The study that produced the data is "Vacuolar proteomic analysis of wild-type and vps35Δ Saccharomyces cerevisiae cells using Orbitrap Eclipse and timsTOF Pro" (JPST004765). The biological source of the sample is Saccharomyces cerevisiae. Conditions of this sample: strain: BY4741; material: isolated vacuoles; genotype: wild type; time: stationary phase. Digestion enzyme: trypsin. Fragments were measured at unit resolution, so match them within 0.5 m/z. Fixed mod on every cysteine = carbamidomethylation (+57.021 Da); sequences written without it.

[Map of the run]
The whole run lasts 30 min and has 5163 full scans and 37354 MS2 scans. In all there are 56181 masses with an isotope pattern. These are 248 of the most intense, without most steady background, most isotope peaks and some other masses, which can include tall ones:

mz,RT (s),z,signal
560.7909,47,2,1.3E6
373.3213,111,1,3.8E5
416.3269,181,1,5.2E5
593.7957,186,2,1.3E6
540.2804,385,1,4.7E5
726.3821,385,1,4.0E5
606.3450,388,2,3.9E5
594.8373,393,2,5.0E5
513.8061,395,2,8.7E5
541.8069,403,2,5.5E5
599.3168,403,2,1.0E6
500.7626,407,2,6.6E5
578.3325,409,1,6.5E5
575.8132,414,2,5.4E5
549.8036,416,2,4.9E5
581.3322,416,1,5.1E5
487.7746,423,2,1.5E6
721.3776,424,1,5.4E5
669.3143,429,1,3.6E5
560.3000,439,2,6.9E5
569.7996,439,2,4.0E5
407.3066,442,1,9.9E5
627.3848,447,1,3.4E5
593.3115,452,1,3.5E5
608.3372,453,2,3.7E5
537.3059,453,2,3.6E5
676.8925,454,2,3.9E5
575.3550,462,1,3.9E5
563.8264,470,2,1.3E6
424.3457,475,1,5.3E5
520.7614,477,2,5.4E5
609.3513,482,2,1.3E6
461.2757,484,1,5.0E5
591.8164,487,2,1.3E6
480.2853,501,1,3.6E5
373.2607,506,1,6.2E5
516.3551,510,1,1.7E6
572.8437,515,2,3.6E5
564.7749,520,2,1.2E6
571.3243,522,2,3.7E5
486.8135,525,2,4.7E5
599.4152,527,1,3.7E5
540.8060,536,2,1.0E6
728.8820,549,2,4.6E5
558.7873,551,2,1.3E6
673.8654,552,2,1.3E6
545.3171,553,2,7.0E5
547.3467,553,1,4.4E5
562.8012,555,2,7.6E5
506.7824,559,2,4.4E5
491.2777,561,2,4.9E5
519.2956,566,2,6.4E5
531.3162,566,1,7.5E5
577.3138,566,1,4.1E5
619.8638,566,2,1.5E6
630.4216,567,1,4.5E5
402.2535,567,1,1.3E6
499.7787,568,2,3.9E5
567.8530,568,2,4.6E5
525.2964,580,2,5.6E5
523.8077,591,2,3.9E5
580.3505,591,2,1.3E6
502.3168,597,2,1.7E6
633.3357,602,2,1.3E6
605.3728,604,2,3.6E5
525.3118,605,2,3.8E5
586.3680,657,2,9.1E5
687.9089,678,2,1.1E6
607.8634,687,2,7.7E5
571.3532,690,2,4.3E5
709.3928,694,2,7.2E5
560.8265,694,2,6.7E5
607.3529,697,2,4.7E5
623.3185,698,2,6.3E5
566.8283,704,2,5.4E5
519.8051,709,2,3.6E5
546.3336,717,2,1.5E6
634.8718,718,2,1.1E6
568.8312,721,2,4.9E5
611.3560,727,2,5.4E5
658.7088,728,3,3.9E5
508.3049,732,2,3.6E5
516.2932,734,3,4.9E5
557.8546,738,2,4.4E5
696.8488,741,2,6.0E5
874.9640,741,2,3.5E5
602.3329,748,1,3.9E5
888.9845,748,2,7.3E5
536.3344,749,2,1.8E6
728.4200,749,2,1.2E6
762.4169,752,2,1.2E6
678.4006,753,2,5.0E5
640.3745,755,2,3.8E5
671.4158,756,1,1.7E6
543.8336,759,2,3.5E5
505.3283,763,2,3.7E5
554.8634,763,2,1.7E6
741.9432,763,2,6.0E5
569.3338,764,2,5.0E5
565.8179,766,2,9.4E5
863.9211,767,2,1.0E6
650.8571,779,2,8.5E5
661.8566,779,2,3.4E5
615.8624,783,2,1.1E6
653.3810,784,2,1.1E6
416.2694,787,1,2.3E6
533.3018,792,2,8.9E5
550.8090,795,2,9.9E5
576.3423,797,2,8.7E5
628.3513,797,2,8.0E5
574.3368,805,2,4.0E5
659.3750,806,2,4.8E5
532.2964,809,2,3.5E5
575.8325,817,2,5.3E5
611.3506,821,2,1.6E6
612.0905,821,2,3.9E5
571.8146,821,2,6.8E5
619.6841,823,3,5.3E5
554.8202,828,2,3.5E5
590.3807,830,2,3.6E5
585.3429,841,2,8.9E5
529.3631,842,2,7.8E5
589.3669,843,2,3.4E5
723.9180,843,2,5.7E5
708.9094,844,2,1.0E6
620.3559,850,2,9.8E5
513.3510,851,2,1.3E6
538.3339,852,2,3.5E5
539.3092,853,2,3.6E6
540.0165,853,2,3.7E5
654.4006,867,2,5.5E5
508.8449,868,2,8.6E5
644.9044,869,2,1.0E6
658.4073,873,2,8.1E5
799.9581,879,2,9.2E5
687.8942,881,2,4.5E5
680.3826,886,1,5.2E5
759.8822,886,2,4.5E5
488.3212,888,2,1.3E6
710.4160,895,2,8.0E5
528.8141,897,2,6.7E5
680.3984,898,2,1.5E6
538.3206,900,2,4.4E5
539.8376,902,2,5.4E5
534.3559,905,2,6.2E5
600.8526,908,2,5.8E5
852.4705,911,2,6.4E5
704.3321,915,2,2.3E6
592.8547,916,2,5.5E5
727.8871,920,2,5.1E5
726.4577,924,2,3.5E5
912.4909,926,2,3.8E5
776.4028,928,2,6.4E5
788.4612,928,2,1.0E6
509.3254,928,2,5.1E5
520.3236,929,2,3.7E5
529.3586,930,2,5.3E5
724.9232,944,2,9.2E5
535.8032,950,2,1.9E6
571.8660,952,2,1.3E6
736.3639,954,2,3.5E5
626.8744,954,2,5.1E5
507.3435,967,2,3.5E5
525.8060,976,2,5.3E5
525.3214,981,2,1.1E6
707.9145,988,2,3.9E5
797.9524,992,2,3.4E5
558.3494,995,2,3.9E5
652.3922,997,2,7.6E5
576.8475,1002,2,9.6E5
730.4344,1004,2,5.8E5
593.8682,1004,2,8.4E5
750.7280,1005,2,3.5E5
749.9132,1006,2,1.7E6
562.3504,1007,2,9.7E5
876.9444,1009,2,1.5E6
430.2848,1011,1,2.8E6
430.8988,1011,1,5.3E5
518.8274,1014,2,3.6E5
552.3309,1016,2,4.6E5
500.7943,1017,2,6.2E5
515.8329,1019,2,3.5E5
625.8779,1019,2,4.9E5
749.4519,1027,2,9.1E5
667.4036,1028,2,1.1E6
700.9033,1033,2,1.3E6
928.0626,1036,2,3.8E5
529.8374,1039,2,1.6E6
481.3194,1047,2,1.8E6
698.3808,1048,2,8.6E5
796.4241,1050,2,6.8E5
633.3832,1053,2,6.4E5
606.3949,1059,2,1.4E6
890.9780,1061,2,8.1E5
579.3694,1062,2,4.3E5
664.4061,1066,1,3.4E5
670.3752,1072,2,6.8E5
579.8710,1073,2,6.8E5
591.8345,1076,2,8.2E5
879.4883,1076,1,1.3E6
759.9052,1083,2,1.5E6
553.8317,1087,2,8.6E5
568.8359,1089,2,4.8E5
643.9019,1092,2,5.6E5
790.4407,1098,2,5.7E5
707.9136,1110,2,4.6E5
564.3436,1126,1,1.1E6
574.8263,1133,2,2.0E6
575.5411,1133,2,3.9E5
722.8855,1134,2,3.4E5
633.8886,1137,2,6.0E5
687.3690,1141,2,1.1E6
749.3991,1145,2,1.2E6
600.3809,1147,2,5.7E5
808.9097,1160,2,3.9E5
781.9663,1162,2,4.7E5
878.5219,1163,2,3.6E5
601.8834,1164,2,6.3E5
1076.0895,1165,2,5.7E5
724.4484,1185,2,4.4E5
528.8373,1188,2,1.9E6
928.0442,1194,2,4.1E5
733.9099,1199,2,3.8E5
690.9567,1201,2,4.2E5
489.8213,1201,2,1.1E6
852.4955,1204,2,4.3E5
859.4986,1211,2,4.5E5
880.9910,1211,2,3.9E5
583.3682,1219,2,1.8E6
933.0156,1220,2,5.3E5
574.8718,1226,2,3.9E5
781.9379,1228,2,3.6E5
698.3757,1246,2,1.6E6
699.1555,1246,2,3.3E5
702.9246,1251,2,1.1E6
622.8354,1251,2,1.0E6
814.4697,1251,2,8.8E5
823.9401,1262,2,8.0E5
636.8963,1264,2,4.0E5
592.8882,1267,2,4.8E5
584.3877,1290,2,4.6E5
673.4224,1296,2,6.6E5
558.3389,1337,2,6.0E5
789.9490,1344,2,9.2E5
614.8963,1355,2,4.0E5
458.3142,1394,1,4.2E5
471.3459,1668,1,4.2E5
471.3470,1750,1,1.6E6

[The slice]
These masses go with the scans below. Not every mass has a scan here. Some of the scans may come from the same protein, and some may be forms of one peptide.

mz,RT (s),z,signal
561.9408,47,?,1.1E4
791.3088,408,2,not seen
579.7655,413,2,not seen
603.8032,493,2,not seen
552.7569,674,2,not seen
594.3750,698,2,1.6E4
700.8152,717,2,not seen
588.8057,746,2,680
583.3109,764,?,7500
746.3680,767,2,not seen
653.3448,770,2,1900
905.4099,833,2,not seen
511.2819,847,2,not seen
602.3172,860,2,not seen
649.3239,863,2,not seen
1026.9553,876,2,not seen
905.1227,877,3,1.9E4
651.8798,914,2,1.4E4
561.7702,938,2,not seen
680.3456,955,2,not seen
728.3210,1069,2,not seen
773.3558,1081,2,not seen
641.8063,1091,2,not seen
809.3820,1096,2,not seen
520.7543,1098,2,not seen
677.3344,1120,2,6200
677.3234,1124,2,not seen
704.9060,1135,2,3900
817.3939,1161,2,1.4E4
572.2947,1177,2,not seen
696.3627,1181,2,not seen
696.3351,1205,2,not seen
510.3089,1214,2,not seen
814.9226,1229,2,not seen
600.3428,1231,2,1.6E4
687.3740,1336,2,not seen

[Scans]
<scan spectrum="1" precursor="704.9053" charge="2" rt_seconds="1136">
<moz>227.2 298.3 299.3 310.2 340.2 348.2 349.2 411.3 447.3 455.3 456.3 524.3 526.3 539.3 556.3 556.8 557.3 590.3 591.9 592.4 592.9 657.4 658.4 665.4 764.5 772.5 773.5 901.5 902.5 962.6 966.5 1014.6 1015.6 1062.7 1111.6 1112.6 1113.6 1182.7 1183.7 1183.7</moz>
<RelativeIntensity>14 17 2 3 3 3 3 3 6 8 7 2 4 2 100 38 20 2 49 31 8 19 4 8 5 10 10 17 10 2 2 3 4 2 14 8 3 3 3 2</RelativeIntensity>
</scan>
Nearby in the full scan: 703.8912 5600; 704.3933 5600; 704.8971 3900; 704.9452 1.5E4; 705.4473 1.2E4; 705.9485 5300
Candidate sequences:
- LLAPIEDPIVSNK [99%]
Protein: Protein OS-9 homolog (YOS9, Q99220)
Peak assignments: 227.2 = b2 | 298.3 = b3 | 348.2 = y3 | 447.3 = y4 | 556.3 = y10++ | 591.9 = y11++ | 657.4 = y6 | 658.4 = y6 isotope | 772.5 = y7 | 901.5 = y8 | 902.5 = y8 isotope | 962.6 = b9 | 1014.6 = y9 | 1111.6 = y10 | 1112.6 = y10 isotope | 1182.7 = y11 | 1183.7 = y11 isotope

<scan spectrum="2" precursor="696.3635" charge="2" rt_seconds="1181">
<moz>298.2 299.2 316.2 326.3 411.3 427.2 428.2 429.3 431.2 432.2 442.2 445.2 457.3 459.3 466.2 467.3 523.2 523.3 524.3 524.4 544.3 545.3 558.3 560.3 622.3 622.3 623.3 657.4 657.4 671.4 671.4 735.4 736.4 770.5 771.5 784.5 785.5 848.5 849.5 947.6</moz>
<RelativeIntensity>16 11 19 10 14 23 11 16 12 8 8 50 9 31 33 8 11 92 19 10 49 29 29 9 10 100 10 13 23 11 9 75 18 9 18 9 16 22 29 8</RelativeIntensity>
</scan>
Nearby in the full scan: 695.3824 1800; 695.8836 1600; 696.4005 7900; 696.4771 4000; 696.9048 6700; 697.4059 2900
Candidate sequences:
- DISEVLLVGGM(+15.99)SR [99%]
Protein: Import motor subunit, mitochondrial (SSC1, P0CS90)
Peak assignments: 298.2 = b3-H2O | 316.2 = b3 | 427.2 = b4-H2O | 445.2 = b4 | 466.2 = y4 | 467.3 = y4 isotope | 523.3 = y5 | 524.3 = y5 isotope | 544.3 = b5 | 622.3 = y6 | 623.3 = y6 isotope | 657.4 = b6 | 735.4 = y7 | 736.4 = y7 isotope | 770.5 = b7 | 848.5 = y8 | 947.6 = y9

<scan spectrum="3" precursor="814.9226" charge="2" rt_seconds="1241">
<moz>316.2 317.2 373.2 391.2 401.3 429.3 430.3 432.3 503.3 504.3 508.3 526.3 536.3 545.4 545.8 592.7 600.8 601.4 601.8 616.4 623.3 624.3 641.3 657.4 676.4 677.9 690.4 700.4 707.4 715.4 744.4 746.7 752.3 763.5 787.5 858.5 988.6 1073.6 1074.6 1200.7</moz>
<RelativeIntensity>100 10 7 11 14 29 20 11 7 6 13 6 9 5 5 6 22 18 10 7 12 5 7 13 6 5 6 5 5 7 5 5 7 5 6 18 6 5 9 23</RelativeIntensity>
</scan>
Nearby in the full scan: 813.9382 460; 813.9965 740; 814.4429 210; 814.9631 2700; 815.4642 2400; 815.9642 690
Candidate sequences:
- TVDLPDSDQILDGLK [99%]
Protein: Uncharacterized protein YHR138C (YHR138C, P38841)
Peak assignments: 316.2 = b3 | 401.3 = a4 | 429.3 = b4 | 432.3 = y4 | 508.3 = b5-H2O | 526.3 = b5 | 545.4 = y5 | 600.8 = y11++ | 623.3 = b6-H2O | 624.3 = b6-H2O isotope | 641.3 = b6 | 657.4 = y12++ | 700.4 = a7 | 988.6 = y9 | 1200.7 = y11

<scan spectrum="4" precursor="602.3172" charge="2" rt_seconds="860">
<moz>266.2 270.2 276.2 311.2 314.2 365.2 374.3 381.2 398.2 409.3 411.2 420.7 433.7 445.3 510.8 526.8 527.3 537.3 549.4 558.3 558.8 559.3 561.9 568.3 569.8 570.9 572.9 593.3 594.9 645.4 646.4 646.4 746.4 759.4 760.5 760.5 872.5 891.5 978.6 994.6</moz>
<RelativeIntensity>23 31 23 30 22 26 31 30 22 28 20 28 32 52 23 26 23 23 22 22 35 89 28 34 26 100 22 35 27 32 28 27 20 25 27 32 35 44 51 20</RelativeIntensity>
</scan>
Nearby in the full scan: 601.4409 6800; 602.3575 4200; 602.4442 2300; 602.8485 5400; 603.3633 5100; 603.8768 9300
Candidate sequences:
- SPM(+15.99)LISEVSPK [99%]
Protein: High-affinity hexose transporter HXT6 (HXT6, P39003) (or a close relative)
Peak assignments: 314.2 = b3-H2O | 445.3 = b4 | 558.3 = b5 | 558.8 = y10++ | 559.3 = y5 | 593.3 = precursor-H2O++ | 645.4 = b6 | 646.4 = y6 | 746.4 = a7 | 759.4 = y7 | 872.5 = y8

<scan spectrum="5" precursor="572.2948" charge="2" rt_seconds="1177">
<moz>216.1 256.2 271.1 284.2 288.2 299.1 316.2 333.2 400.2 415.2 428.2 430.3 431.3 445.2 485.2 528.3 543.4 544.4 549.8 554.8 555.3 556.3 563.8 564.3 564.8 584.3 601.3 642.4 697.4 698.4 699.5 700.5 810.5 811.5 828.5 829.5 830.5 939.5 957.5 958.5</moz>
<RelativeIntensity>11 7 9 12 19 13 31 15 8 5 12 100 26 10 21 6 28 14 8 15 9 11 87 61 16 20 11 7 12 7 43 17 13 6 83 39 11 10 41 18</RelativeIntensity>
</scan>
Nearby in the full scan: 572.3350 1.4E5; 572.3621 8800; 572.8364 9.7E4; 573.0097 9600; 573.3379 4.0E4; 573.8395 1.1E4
Candidate sequences:
- WEEGVLPWK [99%]
Protein: High-affinity hexose transporter HXT6 (HXT6, P39003) (or a close relative)
Peak assignments: 288.2 = a2 | 299.1 = b2-NH3 | 316.2 = b2 | 333.2 = y2 | 415.2 = y7++ | 428.2 = b3-NH3 | 430.3 = y3 | 431.3 = y3 isotope | 445.2 = b3 | 543.4 = y4 | 601.3 = b5 | 642.4 = y5 | 699.5 = y6 | 700.5 = y6 isotope | 810.5 = y7-H2O | 828.5 = y7 | 829.5 = y7 isotope | 939.5 = y8-H2O | 957.5 = y8 | 958.5 = y8 isotope

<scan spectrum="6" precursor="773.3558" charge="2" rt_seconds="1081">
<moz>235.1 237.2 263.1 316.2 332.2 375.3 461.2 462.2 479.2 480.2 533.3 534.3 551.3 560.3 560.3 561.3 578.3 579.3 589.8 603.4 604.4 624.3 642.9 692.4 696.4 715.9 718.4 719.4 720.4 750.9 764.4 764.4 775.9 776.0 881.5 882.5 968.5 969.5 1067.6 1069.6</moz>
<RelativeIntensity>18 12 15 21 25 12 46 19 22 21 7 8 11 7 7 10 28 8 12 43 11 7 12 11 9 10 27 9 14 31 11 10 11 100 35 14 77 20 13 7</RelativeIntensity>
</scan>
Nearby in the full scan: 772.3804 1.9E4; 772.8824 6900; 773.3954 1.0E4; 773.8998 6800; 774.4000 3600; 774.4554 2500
Candidate sequences:
- DFSEVSYDSVLER [99%]
Protein: Cofilin (COF1, Q03048)
Peak assignments: 235.1 = a2 | 263.1 = b2 | 332.2 = b3-H2O | 461.2 = b4-H2O | 462.2 = b4-H2O isotope | 479.2 = b4 | 534.3 = y9++ | 560.3 = b5-H2O | 561.3 = b5-NH3 | 578.3 = b5 | 579.3 = b5 isotope | 603.4 = y5 | 604.4 = y5 isotope | 715.9 = y12++ | 718.4 = y6 | 719.4 = y6 isotope | 764.4 = precursor-H2O++ | 881.5 = y7 | 882.5 = y7 isotope | 968.5 = y8 | 969.5 = y8 isotope | 1067.6 = y9

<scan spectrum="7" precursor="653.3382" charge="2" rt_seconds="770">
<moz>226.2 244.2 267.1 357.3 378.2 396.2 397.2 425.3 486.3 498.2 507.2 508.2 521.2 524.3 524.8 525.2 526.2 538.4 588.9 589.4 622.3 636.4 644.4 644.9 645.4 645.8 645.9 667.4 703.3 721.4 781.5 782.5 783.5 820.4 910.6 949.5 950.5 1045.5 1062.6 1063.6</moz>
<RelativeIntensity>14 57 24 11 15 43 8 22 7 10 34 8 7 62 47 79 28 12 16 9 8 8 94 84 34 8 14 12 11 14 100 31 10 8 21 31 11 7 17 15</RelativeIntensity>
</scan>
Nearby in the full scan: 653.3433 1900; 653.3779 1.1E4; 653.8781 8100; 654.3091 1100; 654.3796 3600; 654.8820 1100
Candidate sequences:
- EEHEPVVEIPK [99%]
Protein: High-affinity hexose transporter HXT6 (HXT6, P39003) (or a close relative)
Peak assignments: 226.2 = y2-H2O | 244.2 = y2 | 357.3 = y3 | 378.2 = b3-H2O | 396.2 = b3 | 397.2 = b3 isotope | 486.3 = y4 | 507.2 = b4-H2O | 508.2 = b4-H2O isotope | 524.3 = y9++ | 525.2 = b4 | 526.2 = b4 isotope | 588.9 = y10++ | 622.3 = b5 | 644.4 = precursor-H2O++ | 667.4 = y6-NH3 | 703.3 = b6-H2O | 721.4 = b6 | 781.5 = y7 | 782.5 = y7 isotope | 820.4 = b7 | 910.6 = y8 | 949.5 = b8 | 950.5 = b8 isotope | 1045.5 = b9-NH3 | 1062.6 = b9 | 1063.6 = b9 isotope

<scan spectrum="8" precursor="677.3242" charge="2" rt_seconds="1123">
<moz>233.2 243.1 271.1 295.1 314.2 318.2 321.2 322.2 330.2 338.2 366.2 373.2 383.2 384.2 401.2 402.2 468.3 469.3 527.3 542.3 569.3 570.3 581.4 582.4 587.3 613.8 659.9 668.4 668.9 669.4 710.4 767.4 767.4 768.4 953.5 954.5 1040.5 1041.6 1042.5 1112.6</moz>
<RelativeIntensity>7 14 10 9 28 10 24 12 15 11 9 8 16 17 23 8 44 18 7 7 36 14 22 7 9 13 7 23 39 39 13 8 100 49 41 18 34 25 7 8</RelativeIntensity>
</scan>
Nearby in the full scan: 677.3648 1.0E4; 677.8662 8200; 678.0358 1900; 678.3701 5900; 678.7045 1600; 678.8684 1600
Candidate sequences:
- AGNASWGELFSSK [99%]
Protein: High-affinity hexose transporter HXT6 (HXT6, P39003) (or a close relative)
Peak assignments: 243.1 = b3 | 314.2 = b4 | 321.2 = y3 | 373.2 = a5 | 383.2 = b5-H2O | 384.2 = b5-NH3 | 401.2 = b5 | 402.2 = b5 isotope | 468.3 = y4 | 469.3 = y4 isotope | 569.3 = b6-H2O | 581.4 = y5 | 582.4 = y5 isotope | 587.3 = b6 | 668.4 = precursor-H2O++ | 710.4 = y6 | 767.4 = y7 | 768.4 = y7 isotope | 953.5 = y8 | 954.5 = y8 isotope | 1040.5 = y9 | 1041.6 = y9 isotope

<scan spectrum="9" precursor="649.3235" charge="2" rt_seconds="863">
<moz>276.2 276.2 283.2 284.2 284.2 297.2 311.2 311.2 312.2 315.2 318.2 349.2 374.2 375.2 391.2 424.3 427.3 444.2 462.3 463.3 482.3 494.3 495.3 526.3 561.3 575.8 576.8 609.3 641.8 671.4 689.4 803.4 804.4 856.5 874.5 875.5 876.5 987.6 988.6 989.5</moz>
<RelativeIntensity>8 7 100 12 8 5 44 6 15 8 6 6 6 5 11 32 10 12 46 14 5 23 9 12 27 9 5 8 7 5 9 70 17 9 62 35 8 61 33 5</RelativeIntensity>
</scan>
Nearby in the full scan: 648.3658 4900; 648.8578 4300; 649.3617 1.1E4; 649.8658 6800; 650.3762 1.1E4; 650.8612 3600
Candidate sequences:
- FYLANQVADEK [99%]
Protein: Elongation factor 1-gamma 2 (TEF4, P36008)
Peak assignments: 276.2 = y2 | 283.2 = a2 | 311.2 = b2 | 374.2 = y3-NH3 | 391.2 = y3 | 424.3 = b3 | 444.2 = y4-H2O | 462.3 = y4 | 463.3 = y4 isotope | 494.3 = y9++ | 495.3 = b4 | 561.3 = y5 | 575.8 = y10++ | 609.3 = b5 | 671.4 = y6-H2O | 689.4 = y6 | 803.4 = y7 | 804.4 = y7 isotope | 856.5 = y8-H2O | 874.5 = y8 | 875.5 = y8 isotope | 987.6 = y9 | 988.6 = y9 isotope

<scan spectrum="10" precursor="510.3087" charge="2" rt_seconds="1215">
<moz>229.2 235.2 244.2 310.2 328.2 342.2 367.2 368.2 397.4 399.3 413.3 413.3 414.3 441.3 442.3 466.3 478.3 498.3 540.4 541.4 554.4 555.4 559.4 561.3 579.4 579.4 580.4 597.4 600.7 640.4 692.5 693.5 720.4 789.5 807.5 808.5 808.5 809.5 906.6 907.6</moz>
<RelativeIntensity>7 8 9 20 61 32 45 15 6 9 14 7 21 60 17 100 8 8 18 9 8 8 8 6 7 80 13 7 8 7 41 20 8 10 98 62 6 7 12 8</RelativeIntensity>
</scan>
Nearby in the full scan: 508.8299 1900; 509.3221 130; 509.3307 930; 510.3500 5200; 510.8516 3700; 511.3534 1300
Candidate sequences:
- LVDLLVGKY [99%]
Protein: Adenylosuccinate synthetase (ADE12, P80210)
Peak assignments: 310.2 = y2 or b3-H2O | 328.2 = b3 | 367.2 = y3 | 368.2 = y3 isotope | 413.3 = a4 | 441.3 = b4 | 442.3 = b4 isotope | 466.3 = y4 | 554.4 = b5 | 561.3 = y5-H2O | 579.4 = y5 | 580.4 = y5 isotope | 692.5 = y6 | 693.5 = y6 isotope | 789.5 = y7-H2O | 807.5 = y7 | 808.5 = y7 isotope | 906.6 = y8 | 907.6 = y8 isotope

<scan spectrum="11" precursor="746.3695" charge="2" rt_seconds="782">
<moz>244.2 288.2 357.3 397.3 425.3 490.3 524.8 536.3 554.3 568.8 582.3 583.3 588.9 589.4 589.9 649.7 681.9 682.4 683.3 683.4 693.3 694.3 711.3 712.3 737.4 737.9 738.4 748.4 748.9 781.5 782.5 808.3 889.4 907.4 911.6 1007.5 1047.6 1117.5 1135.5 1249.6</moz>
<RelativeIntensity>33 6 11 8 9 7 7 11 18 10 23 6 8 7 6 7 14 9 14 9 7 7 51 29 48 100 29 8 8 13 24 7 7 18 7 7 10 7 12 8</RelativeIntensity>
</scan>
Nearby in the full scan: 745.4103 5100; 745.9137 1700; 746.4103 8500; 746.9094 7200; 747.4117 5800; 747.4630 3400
Against scan 7, this peptide measures about 186.06 Da heavier. The peaks in common include scan 7's y2, y3, y7 and y10++. Moved by the same mass: scan 7's b3 to 582.3 (b5 here), b4 to 711.3 (b6 here), b5 to 808.3 (b7 here), b6 to 907.4 (b8 here), b8 to 1135.5 (b10 here).
Candidate sequences:
- EGEEHEPVVEIPK [99%]
Protein: High-affinity hexose transporter HXT6 (HXT6, P39003) (or a close relative)
Peak assignments: 244.2 = y2 | 288.2 = a3 | 357.3 = y3 | 554.3 = a5 | 582.3 = b5 | 583.3 = b5 isotope | 588.9 = y10++ | 681.9 = y12++ | 683.3 = a6 | 693.3 = b6-H2O | 694.3 = b6-NH3 | 711.3 = b6 | 712.3 = b6 isotope | 737.4 = precursor-H2O++ | 781.5 = y7 | 808.3 = b7 | 889.4 = b8-H2O | 907.4 = b8 | 1047.6 = y9 | 1117.5 = b10-H2O | 1135.5 = b10

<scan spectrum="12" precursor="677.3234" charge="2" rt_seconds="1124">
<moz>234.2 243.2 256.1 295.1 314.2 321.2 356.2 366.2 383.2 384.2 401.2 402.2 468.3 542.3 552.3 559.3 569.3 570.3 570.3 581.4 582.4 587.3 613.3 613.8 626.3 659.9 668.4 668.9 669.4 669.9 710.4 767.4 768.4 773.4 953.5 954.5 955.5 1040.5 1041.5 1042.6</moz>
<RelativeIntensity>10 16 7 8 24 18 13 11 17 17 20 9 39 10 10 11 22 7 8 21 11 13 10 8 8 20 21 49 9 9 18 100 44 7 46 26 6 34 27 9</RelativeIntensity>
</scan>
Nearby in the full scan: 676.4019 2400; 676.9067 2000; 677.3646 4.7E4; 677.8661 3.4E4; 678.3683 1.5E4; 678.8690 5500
Same precursor as scan 8 and at about the same time. The peaks in common include that scan's b6, y3, y4, y5, y6, y7, y8 and y9.
Candidate sequences:
- AGNASWGELFSSK [99%]
Protein: High-affinity hexose transporter HXT6 (HXT6, P39003) (or a close relative)
Peak assignments: 234.2 = y2 | 243.2 = b3 | 314.2 = b4 | 321.2 = y3 | 383.2 = b5-H2O | 401.2 = b5 | 468.3 = y4 | 559.3 = a6 | 569.3 = b6-H2O | 581.4 = y5 | 587.3 = b6 | 613.3 = y11++ | 626.3 = b7-H2O | 668.4 = precursor-H2O++ | 710.4 = y6 | 767.4 = y7 | 768.4 = y7 isotope | 773.4 = b8 | 953.5 = y8 | 954.5 = y8 isotope | 1040.5 = y9 | 1041.5 = y9 isotope

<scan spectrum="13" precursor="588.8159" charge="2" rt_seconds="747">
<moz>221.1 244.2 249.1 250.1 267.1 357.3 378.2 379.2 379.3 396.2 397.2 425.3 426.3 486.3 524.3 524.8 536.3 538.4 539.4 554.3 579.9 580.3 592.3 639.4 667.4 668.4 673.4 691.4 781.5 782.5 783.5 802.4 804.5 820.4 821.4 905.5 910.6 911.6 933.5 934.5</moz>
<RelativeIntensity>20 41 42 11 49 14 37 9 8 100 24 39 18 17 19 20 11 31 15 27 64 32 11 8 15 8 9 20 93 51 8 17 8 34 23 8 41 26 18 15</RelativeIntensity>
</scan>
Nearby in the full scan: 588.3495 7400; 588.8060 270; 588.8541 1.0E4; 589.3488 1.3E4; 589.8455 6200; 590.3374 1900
Against scan 7, the neutral mass is about 129.04 Da lighter. The peaks in common include scan 7's y2, y3, y4, y7, y8 and y9++. Moved by the same mass: scan 7's b3 to 267.1 (b2 here), b4 to 396.2 (b3 here), b6 to 592.3 (b5 here), b7 to 691.4 (b6 here), b8 to 820.4 (b7 here).
Candidate sequences:
- EHEPVVEIPK [99%]
Protein: High-affinity hexose transporter HXT6 (HXT6, P39003) (or a close relative)
Peak assignments: 244.2 = y2 | 249.1 = b2-H2O | 267.1 = b2 | 357.3 = y3 | 378.2 = b3-H2O | 379.2 = b3-H2O isotope | 396.2 = b3 | 397.2 = b3 isotope | 486.3 = y4 | 524.3 = y9++ | 579.9 = precursor-H2O++ | 592.3 = b5 | 667.4 = y6-NH3 | 668.4 = y6-NH3 isotope | 673.4 = b6-H2O | 691.4 = b6 | 781.5 = y7 | 782.5 = y7 isotope | 802.4 = b7-H2O | 820.4 = b7 | 821.4 = b7 isotope | 905.5 = a8 | 910.6 = y8 | 911.6 = y8 isotope | 933.5 = b8

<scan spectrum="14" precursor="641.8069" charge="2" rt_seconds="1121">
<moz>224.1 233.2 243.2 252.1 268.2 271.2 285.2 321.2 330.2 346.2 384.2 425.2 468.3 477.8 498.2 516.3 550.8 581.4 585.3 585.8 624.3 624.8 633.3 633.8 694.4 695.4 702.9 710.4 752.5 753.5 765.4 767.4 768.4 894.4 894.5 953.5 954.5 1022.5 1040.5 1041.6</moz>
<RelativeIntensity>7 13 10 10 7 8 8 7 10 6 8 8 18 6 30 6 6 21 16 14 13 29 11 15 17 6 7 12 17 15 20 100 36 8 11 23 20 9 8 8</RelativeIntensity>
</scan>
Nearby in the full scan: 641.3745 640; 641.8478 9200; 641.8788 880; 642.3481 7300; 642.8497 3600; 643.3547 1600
Against scan 12, the neutral mass is about 71.03 Da lighter. Recurring here: that scan's y3, y4, y5, y6, y7, y8 and y9. Moved by the same mass: that scan's b4 to 243.2 (b3 here), b5 to 330.2 (b4 here), b6 to 516.3 (b5 here).
Candidate sequences:
- GNASWGELFSSK [99%]
Protein: High-affinity hexose transporter HXT6 (HXT6, P39003) (or a close relative)
Peak assignments: 243.2 = b3 | 321.2 = y3 | 330.2 = b4 | 384.2 = y7++ | 468.3 = y4 | 498.2 = b5-H2O | 516.3 = b5 | 581.4 = y5 | 710.4 = y6 | 767.4 = y7 | 768.4 = y7 isotope | 953.5 = y8 | 1022.5 = y9-H2O | 1040.5 = y9

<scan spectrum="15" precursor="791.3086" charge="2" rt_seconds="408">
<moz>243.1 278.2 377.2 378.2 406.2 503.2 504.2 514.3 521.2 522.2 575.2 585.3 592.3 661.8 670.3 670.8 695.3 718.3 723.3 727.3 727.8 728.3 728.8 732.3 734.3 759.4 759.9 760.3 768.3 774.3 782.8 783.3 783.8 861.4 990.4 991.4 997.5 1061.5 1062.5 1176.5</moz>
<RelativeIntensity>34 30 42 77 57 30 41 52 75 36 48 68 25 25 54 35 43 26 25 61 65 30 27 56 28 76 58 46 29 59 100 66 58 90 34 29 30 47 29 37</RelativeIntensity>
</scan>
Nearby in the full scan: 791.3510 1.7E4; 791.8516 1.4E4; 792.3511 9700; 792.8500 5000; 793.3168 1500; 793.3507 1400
Candidate sequences:
- GANYDAEEM(+15.99)AHDDK [99%]
Protein: High-affinity hexose transporter HXT6 (HXT6, P39003)
Peak assignments: 243.1 = b3 | 377.2 = y3 | 378.2 = a4 | 406.2 = b4 | 503.2 = b5-H2O | 504.2 = b5-NH3 | 514.3 = y4 | 521.2 = b5 | 575.2 = b6-NH3 | 585.3 = y5 | 592.3 = b6 | 670.3 = y11++ | 718.3 = b13++ or y12-H2O++ | 727.3 = y12++ | 732.3 = y6 | 861.4 = y7 | 990.4 = y8 | 997.5 = b9 | 1061.5 = y9 | 1062.5 = y9 isotope | 1176.5 = y10

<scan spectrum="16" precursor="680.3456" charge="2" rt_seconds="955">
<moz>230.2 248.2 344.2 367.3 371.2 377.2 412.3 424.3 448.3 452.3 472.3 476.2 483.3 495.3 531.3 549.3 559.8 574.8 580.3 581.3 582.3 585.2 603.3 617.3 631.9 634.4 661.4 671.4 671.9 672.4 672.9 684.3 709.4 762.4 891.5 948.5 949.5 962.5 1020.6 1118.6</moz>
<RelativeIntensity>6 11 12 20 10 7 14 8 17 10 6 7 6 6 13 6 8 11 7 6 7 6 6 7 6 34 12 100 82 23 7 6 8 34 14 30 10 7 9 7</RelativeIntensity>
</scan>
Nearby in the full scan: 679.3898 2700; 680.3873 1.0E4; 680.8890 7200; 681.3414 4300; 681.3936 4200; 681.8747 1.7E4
Candidate sequences:
- QLGLGEQWAETK [99%]
Protein: Pyruvate carboxylase 2 (PYC2, P32327) (or a close relative)
Peak assignments: 230.2 = y2-H2O | 248.2 = y2 | 377.2 = y3 | 412.3 = b4 | 448.3 = y4 | 452.3 = b5-NH3 | 531.3 = y9++ | 559.8 = y10++ | 580.3 = b6-H2O | 617.3 = y5-NH3 | 634.4 = y5 | 671.4 = precursor-H2O++ | 709.4 = b7-NH3 | 762.4 = y6 | 891.5 = y7 | 948.5 = y8 | 949.5 = y8 isotope | 1118.6 = y10

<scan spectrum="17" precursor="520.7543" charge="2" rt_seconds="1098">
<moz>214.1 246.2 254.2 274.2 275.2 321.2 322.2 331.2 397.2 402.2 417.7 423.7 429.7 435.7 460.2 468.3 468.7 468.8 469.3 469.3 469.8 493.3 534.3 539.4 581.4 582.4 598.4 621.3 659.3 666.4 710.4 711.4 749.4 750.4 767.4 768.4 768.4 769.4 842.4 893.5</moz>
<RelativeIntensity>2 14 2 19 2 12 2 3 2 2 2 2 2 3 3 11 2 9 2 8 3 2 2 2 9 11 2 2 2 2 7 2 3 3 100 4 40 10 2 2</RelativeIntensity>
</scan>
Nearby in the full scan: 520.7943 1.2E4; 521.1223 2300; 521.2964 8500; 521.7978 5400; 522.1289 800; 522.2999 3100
Compared with scan 14, the neutral mass is about 242.11 Da lighter. Shared peaks include that scan's y3, y4, y5, y6 and y7. Shifted by that mass: scan 14's b5 to 274.2 (b2 here).
Candidate sequences:
- SWGELFSSK [99%]
Protein: High-affinity hexose transporter HXT6 (HXT6, P39003) (or a close relative)
Peak assignments: 246.2 = a2 | 274.2 = b2 | 321.2 = y3 | 331.2 = b3 | 460.2 = b4 | 468.3 = y4 | 581.4 = y5 | 710.4 = y6 | 711.4 = y6 isotope | 749.4 = y7-H2O | 750.4 = y7-NH3 | 767.4 = y7 | 768.4 = y7 isotope

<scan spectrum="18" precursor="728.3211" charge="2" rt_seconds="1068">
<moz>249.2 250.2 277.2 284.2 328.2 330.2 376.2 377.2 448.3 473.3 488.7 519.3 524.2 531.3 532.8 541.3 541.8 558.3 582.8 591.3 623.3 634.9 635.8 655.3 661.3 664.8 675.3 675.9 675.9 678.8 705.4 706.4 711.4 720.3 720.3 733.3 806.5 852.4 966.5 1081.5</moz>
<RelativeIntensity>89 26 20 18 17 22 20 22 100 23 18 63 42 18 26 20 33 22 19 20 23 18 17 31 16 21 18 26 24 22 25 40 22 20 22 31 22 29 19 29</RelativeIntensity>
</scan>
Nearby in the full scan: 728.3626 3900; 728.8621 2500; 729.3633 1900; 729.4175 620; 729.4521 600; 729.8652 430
Candidate sequences:
- EFVNNM(+15.99)WAWDK [99%]
Protein: Elongation factor 1-gamma 2 (TEF4, P36008)
Peak assignments: 249.2 = a2 | 277.2 = b2 | 376.2 = b3 | 448.3 = y3 | 473.3 = b4-NH3 | 519.3 = y4 | 705.4 = y5 | 733.3 = b6-H2O | 852.4 = y6 | 966.5 = y7

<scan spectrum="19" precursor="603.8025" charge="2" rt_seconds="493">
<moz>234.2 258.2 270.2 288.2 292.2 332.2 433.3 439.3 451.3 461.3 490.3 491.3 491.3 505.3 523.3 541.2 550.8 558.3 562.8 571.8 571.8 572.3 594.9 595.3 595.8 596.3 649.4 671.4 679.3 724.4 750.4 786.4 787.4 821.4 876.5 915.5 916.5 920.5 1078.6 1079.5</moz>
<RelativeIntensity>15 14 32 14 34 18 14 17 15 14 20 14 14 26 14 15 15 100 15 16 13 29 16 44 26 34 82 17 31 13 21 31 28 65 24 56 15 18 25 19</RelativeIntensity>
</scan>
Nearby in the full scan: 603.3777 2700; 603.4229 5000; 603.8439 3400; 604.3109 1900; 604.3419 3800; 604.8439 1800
Candidate sequences:
- KYEDLPENAK [99%]
Protein: Adenylosuccinate synthetase (ADE12, P80210)
Peak assignments: 292.2 = b2 | 332.2 = y3 | 461.3 = y4 | 558.3 = y5 | 594.9 = precursor-H2O++ | 649.4 = b5 | 671.4 = y6 | 786.4 = y7 | 915.5 = y8 | 916.5 = y8 isotope | 1078.6 = y9 | 1079.5 = y9 isotope

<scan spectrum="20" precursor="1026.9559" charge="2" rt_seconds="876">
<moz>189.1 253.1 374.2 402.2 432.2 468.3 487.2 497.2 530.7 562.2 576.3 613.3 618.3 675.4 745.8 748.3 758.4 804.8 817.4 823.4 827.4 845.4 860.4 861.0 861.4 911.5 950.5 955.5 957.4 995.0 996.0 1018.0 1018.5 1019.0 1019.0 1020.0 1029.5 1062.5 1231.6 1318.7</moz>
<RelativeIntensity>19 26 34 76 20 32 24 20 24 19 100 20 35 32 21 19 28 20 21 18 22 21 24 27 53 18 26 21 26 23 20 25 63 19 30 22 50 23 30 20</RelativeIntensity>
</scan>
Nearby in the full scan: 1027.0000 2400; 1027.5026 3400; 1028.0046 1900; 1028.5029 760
Candidate sequences:
- GSSGLSENEIEQM(+15.99)VNDAEK [85%]
Protein: Import motor subunit, mitochondrial (SSC1, P0CS90)
Peak assignments: 374.2 = a5 | 402.2 = b5 | 576.3 = y5 | 618.3 = b7 | 675.4 = y6 | 817.4 = y14-H2O++ | 861.4 = b9 | 911.5 = y16++ | 950.5 = y8 | 957.4 = b10-NH3 | 1018.0 = precursor-H2O++ | 1062.5 = y9-NH3 | 1231.6 = b12

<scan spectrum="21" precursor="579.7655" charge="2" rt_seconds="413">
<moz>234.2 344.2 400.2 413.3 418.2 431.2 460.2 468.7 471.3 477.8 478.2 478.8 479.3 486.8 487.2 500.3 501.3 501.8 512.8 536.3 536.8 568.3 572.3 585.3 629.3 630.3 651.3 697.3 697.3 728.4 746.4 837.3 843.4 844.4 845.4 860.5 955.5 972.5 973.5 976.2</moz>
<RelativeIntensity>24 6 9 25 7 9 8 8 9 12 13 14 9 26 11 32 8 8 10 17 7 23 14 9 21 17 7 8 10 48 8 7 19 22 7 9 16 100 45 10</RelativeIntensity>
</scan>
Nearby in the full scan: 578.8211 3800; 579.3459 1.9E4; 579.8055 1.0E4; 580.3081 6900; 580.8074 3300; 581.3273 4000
Candidate sequences:
- SVEDVESHEK [99%]
Protein: Peroxiredoxin PRX1, mitochondrial (PRX1, P34227)
Peak assignments: 413.3 = y3 | 431.2 = b4 | 486.8 = y8++ | 500.3 = y4 | 501.3 = y4 isotope | 536.3 = y9++ | 629.3 = y5 | 728.4 = y6 | 746.4 = b7 | 843.4 = y7 | 955.5 = y8-NH3 | 972.5 = y8 | 973.5 = y8 isotope

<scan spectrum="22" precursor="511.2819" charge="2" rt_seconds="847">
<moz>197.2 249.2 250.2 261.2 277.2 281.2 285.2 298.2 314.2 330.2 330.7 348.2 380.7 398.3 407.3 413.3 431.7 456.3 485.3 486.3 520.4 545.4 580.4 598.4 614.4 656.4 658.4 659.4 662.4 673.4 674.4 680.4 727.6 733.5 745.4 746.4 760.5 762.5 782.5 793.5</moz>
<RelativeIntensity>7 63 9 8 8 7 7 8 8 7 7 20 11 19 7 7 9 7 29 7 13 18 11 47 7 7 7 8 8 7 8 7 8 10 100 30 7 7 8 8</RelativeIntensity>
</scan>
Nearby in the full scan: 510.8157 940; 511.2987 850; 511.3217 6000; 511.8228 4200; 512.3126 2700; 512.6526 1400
Candidate sequences:
- YLAEVGKIE [95%]
Protein: High-affinity hexose transporter HXT6 (HXT6, P39003) (or a close relative)
Peak assignments: 249.2 = a2 | 261.2 = y2 | 277.2 = b2 | 330.2 = b3-H2O | 348.2 = b3 | 545.4 = y5 | 656.4 = y6-H2O | 674.4 = y6 | 727.6 = y7-H2O | 733.5 = a7 | 745.4 = y7 | 746.4 = y7 isotope

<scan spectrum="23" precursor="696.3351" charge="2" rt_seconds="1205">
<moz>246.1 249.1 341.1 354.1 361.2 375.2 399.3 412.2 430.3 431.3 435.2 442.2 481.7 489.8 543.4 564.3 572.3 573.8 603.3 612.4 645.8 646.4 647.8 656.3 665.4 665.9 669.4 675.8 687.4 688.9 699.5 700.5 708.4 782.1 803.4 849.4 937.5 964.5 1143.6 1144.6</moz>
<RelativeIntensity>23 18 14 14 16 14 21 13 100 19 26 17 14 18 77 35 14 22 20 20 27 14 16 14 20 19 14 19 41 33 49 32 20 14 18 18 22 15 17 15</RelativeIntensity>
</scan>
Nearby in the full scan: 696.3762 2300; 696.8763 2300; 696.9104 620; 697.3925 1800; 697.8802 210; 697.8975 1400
Relative to scan 5, the neutral mass is about 248.08 Da heavier. Shared peaks include that scan's y3, y4 and y6. Moved by the same mass: that scan's b2 to 564.3 (b4 here), b5 to 849.4 (b7 here).
Candidate sequences:
- TM(+15.99)WEEGVLPWK [99%]
Protein: High-affinity hexose transporter HXT6 (HXT6, P39003) (or a close relative)
Peak assignments: 249.1 = b2 | 412.2 = y3-H2O | 430.3 = y3 | 431.3 = y3 isotope | 435.2 = b3 | 543.4 = y4 | 564.3 = b4 | 572.3 = y9++ | 645.8 = y10++ | 687.4 = precursor-H2O++ | 699.5 = y6 | 849.4 = b7 | 1143.6 = y9 | 1144.6 = y9 isotope

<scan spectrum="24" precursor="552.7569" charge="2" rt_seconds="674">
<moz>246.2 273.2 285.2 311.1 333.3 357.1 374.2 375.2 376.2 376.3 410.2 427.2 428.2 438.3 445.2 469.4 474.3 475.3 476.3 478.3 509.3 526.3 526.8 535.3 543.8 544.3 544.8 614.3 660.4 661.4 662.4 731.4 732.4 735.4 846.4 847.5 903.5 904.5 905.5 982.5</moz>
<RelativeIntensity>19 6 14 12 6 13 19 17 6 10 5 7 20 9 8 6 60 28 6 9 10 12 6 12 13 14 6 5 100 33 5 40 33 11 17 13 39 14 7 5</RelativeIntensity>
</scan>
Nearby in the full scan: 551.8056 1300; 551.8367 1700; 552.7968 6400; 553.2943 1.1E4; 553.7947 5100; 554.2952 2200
Candidate sequences:
- SNGDAWVEAR [99%]
Protein: Import motor subunit, mitochondrial (SSC1, P0CS90) (or a close relative)
Peak assignments: 246.2 = y2 | 357.1 = b4-NH3 | 374.2 = b4 | 375.2 = y3 | 376.2 = y3 isotope | 427.2 = b5-H2O | 428.2 = b5-NH3 | 445.2 = b5 | 474.3 = y4 | 509.3 = y9++ | 543.8 = precursor-H2O++ | 614.3 = b6-NH3 | 660.4 = y5 | 661.4 = y5 isotope | 731.4 = y6 | 846.4 = y7 | 903.5 = y8 | 904.5 = y8 isotope

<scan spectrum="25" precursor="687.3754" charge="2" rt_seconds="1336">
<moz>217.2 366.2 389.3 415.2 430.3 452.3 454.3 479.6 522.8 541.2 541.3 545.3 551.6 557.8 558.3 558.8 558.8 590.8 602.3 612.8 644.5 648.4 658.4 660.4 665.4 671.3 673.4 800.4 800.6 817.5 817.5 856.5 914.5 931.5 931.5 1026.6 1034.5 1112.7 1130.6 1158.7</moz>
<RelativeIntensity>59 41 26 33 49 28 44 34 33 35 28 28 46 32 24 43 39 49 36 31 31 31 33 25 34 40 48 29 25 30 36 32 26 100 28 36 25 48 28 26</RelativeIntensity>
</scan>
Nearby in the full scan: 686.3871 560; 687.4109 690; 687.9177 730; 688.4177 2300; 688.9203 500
Candidate sequences:
- FLQNSNLGGIIPT [60%]
Protein: Transposon Ty1-DR6 Gag-Pol polyprotein (TY1B-DR6, P0C2I3) (or a close relative), if the peptide is right
Peak assignments: 217.2 = y2 | 389.3 = b3 | 800.4 = b7-NH3 | 817.5 = b7 | 856.5 = b8-H2O | 914.5 = b9-NH3 | 931.5 = b9 | 1026.6 = b10-H2O

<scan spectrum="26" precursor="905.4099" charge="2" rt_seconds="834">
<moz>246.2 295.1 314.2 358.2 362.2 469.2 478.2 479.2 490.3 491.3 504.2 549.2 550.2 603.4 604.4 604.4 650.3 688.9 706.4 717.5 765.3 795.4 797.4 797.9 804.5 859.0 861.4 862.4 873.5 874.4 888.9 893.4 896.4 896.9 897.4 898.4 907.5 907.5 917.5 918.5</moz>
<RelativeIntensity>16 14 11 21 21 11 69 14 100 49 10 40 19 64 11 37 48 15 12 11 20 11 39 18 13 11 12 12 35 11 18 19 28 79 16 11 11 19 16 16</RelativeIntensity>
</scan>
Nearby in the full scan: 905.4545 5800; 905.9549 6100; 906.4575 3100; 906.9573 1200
Candidate sequences:
- TDNM(+15.99)ATDQNSIIEDVK [99%]
Protein: Uncharacterized protein YHR138C (YHR138C, P38841)
Peak assignments: 246.2 = y2 | 314.2 = b3-NH3 | 478.2 = b4 | 479.2 = b4 isotope | 490.3 = y4 | 549.2 = b5 | 550.2 = b5 isotope | 603.4 = y5 | 604.4 = y5 isotope | 650.3 = b6 | 765.3 = b7 | 797.4 = y14++ | 893.4 = b8 | 896.4 = precursor-H2O++ | 917.5 = y8

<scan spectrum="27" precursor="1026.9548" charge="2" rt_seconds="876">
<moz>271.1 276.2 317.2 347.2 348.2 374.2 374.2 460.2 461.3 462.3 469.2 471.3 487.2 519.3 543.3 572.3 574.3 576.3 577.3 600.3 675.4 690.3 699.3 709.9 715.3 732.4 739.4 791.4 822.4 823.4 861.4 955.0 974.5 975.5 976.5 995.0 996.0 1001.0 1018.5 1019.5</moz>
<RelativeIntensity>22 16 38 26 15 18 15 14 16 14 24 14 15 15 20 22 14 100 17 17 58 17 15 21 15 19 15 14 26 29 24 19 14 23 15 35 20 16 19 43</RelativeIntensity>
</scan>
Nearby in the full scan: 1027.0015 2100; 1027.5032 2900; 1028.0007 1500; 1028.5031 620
The same precursor as scan 20 and at about the same time. Shared peaks include that scan's b9, y5 and y6.
Candidate sequences:
- GSSGLSENEIEQM(+15.99)VNDAEK [99%]
Protein: Import motor subunit, mitochondrial (SSC1, P0CS90)
Peak assignments: 271.1 = b4-H2O | 276.2 = y2 | 347.2 = y3 | 374.2 = a5 | 461.3 = a6 | 462.3 = y4 | 471.3 = b6-H2O | 576.3 = y5 | 577.3 = y5 isotope | 600.3 = b7-H2O | 675.4 = y6 | 715.3 = b8-NH3 | 732.4 = b8 | 822.4 = y7 | 861.4 = b9 | 955.0 = y17++ | 974.5 = b10

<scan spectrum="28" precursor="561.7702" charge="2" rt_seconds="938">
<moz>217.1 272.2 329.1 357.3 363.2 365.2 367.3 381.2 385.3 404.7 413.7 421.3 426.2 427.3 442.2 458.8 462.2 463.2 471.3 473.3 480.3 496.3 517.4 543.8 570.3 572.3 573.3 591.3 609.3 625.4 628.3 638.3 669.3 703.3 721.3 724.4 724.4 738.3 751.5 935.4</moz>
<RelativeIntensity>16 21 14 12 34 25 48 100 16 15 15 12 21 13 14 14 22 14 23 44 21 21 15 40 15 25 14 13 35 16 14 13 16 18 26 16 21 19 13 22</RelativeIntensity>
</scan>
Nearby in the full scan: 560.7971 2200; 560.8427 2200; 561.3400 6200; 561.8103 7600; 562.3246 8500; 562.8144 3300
Candidate sequences:
- GLTLEEVNTM(+15.99) [99%]
Protein: High-affinity hexose transporter HXT6 (HXT6, P39003) (or a close relative)
Peak assignments: 272.2 = b3 | 357.3 = a4 | 363.2 = y3-H2O | 367.3 = b4-H2O | 381.2 = y3 | 385.3 = b4 | 462.2 = y4-H2O | 480.3 = y4 | 496.3 = b5-H2O | 591.3 = y5-H2O | 609.3 = y5 | 625.4 = b6-H2O | 721.3 = y6-NH3 | 724.4 = b7-H2O | 738.3 = y6 | 935.4 = y8-NH3

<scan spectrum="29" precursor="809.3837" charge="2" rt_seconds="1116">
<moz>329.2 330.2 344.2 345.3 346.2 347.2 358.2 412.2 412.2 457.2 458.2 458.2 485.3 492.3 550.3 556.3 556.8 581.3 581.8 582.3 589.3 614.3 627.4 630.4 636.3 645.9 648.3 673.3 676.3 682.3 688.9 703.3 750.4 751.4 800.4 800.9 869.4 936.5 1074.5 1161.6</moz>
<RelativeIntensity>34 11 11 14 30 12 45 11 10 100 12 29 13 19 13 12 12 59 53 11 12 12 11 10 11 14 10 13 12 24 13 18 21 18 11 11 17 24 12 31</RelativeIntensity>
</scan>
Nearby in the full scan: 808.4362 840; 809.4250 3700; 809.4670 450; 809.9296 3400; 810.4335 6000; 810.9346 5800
Candidate sequences:
- VNDQPGAWEEFVAR [99%]
Protein: Adenylosuccinate synthetase (ADE12, P80210)
Peak assignments: 329.2 = b3 | 345.3 = y3 | 457.2 = b4 | 458.2 = b4 isotope | 492.3 = y4 | 581.3 = y10++ | 682.3 = b7 | 750.4 = y6 | 800.4 = precursor-H2O++ | 936.5 = y7 | 1161.6 = y10

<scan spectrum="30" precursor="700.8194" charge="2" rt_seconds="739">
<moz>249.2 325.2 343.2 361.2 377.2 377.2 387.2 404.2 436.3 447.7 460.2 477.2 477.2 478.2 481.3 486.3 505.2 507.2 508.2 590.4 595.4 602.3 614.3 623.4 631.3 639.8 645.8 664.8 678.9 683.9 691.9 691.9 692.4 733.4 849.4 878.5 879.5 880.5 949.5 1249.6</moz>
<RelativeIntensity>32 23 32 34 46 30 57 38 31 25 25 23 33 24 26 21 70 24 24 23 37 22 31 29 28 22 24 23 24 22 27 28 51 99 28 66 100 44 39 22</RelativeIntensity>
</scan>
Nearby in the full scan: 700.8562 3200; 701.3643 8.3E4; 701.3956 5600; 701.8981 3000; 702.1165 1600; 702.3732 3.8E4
Candidate sequences:
- YNGSTPADAFETK [65%]
Protein: Transposon Ty1-DR6 Gag-Pol polyprotein (TY1B-DR6, P0C2I3) (or a close relative), if the peptide is right
Peak assignments: 377.2 = y3 | 404.2 = b4-H2O | 481.3 = y9-H2O++ | 505.2 = b5-H2O | 507.2 = y4-NH3 | 595.4 = y5 | 602.3 = b6-H2O | 691.9 = precursor-H2O++ | 849.4 = a9 | 878.5 = y8

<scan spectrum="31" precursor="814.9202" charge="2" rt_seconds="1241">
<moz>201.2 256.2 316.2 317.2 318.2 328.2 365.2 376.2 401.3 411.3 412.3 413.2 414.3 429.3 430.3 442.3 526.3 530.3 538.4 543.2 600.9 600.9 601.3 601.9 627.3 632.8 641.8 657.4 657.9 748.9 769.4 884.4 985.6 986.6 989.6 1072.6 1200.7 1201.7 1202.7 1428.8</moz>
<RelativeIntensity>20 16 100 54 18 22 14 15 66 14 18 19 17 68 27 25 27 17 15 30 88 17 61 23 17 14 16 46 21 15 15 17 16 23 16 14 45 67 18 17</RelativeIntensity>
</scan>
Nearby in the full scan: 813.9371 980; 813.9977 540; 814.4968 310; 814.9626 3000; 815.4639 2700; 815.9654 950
The same precursor as scan 3 and at about the same time. The peaks in common include that scan's b3, b4, b5, y11, y11++ and y12++.
Candidate sequences:
- TVDLPDSDQILDGLK [90%]
Protein: Uncharacterized protein YHR138C (YHR138C, P38841)
Peak assignments: 201.2 = b2 | 316.2 = b3 | 401.3 = a4 | 411.3 = b4-H2O | 412.3 = b4-NH3 | 429.3 = b4 | 430.3 = b4 isotope | 442.3 = y8-H2O++ | 526.3 = b5 | 600.9 = y11++ | 657.4 = y12++ | 769.4 = y7-NH3 | 884.4 = y8-NH3 | 1200.7 = y11 | 1428.8 = y13

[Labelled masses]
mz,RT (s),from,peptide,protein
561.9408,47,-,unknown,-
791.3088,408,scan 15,GANYDAEEM(+15.99)AHDDK,HXT6
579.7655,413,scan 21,SVEDVESHEK,PRX1
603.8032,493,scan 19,KYEDLPENAK,ADE12
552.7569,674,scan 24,SNGDAWVEAR,SSC1 (or a close relative)
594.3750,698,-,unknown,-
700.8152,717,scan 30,YNGSTPADAFETK (uncertain),"TY1B-DR6 (or a close relative), if the peptide is right"
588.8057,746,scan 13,EHEPVVEIPK,HXT6 (or a close relative)
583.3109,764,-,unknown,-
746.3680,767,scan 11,EGEEHEPVVEIPK,HXT6 (or a close relative)
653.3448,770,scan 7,EEHEPVVEIPK,HXT6 (or a close relative)
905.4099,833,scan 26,TDNM(+15.99)ATDQNSIIEDVK,YHR138C
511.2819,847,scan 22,YLAEVGKIE,HXT6 (or a close relative)
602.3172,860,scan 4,SPM(+15.99)LISEVSPK,HXT6 (or a close relative)
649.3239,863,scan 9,FYLANQVADEK,TEF4
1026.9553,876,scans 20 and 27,GSSGLSENEIEQM(+15.99)VNDAEK,SSC1
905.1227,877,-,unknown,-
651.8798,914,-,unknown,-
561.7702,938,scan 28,GLTLEEVNTM(+15.99),HXT6 (or a close relative)
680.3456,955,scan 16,QLGLGEQWAETK,PYC2 (or a close relative)
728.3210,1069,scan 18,EFVNNM(+15.99)WAWDK,TEF4
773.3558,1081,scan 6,DFSEVSYDSVLER,COF1
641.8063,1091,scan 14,GNASWGELFSSK,HXT6 (or a close relative)
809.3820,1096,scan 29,VNDQPGAWEEFVAR,ADE12
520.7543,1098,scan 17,SWGELFSSK,HXT6 (or a close relative)
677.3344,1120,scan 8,AGNASWGELFSSK,HXT6 (or a close relative)
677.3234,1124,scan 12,AGNASWGELFSSK,HXT6 (or a close relative)
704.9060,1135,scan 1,LLAPIEDPIVSNK,YOS9
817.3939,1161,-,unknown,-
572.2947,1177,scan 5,WEEGVLPWK,HXT6 (or a close relative)
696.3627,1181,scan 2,DISEVLLVGGM(+15.99)SR,SSC1
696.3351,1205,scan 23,TM(+15.99)WEEGVLPWK,HXT6 (or a close relative)
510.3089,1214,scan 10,LVDLLVGKY,ADE12
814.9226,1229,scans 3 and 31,TVDLPDSDQILDGLK,YHR138C
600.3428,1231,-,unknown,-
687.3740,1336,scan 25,FLQNSNLGGIIPT (uncertain),"TY1B-DR6 (or a close relative), if the peptide is right"

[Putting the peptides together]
- Scans 2, 20, 24 and 27: 3 peptides of Import motor subunit, mitochondrial (SSC1, P0CS90). These scans cover residues 125-134, 356-368 and 526-544 of its 654 residues. 1 of the peptides could also come from a close relative.
- Scans 3, 26 and 31: 2 peptides of Uncharacterized protein YHR138C (YHR138C, P38841). These scans cover residues 32-47 and 68-82 of its 114 residues.
- Scans 4, 5, 7, 8, 11, 12, 13, 14, 15, 17, 22, 23 and 28: 12 peptides of High-affinity hexose transporter HXT6 (HXT6, P39003). These scans cover residues 44-56, 188-198, 262-270, 306-318, 518-536 and 547-560 of its 570 residues. 11 of the peptides could also come from a close relative.
- Scans 9 and 18: 2 peptides of Elongation factor 1-gamma 2 (TEF4, P36008). These scans cover residues 67-77 and 384-394 of its 412 residues.
- Scans 10, 19 and 29: 3 peptides of Adenylosuccinate synthetase (ADE12, P80210). These scans cover residues 18-26, 157-170 and 392-401 of its 433 residues.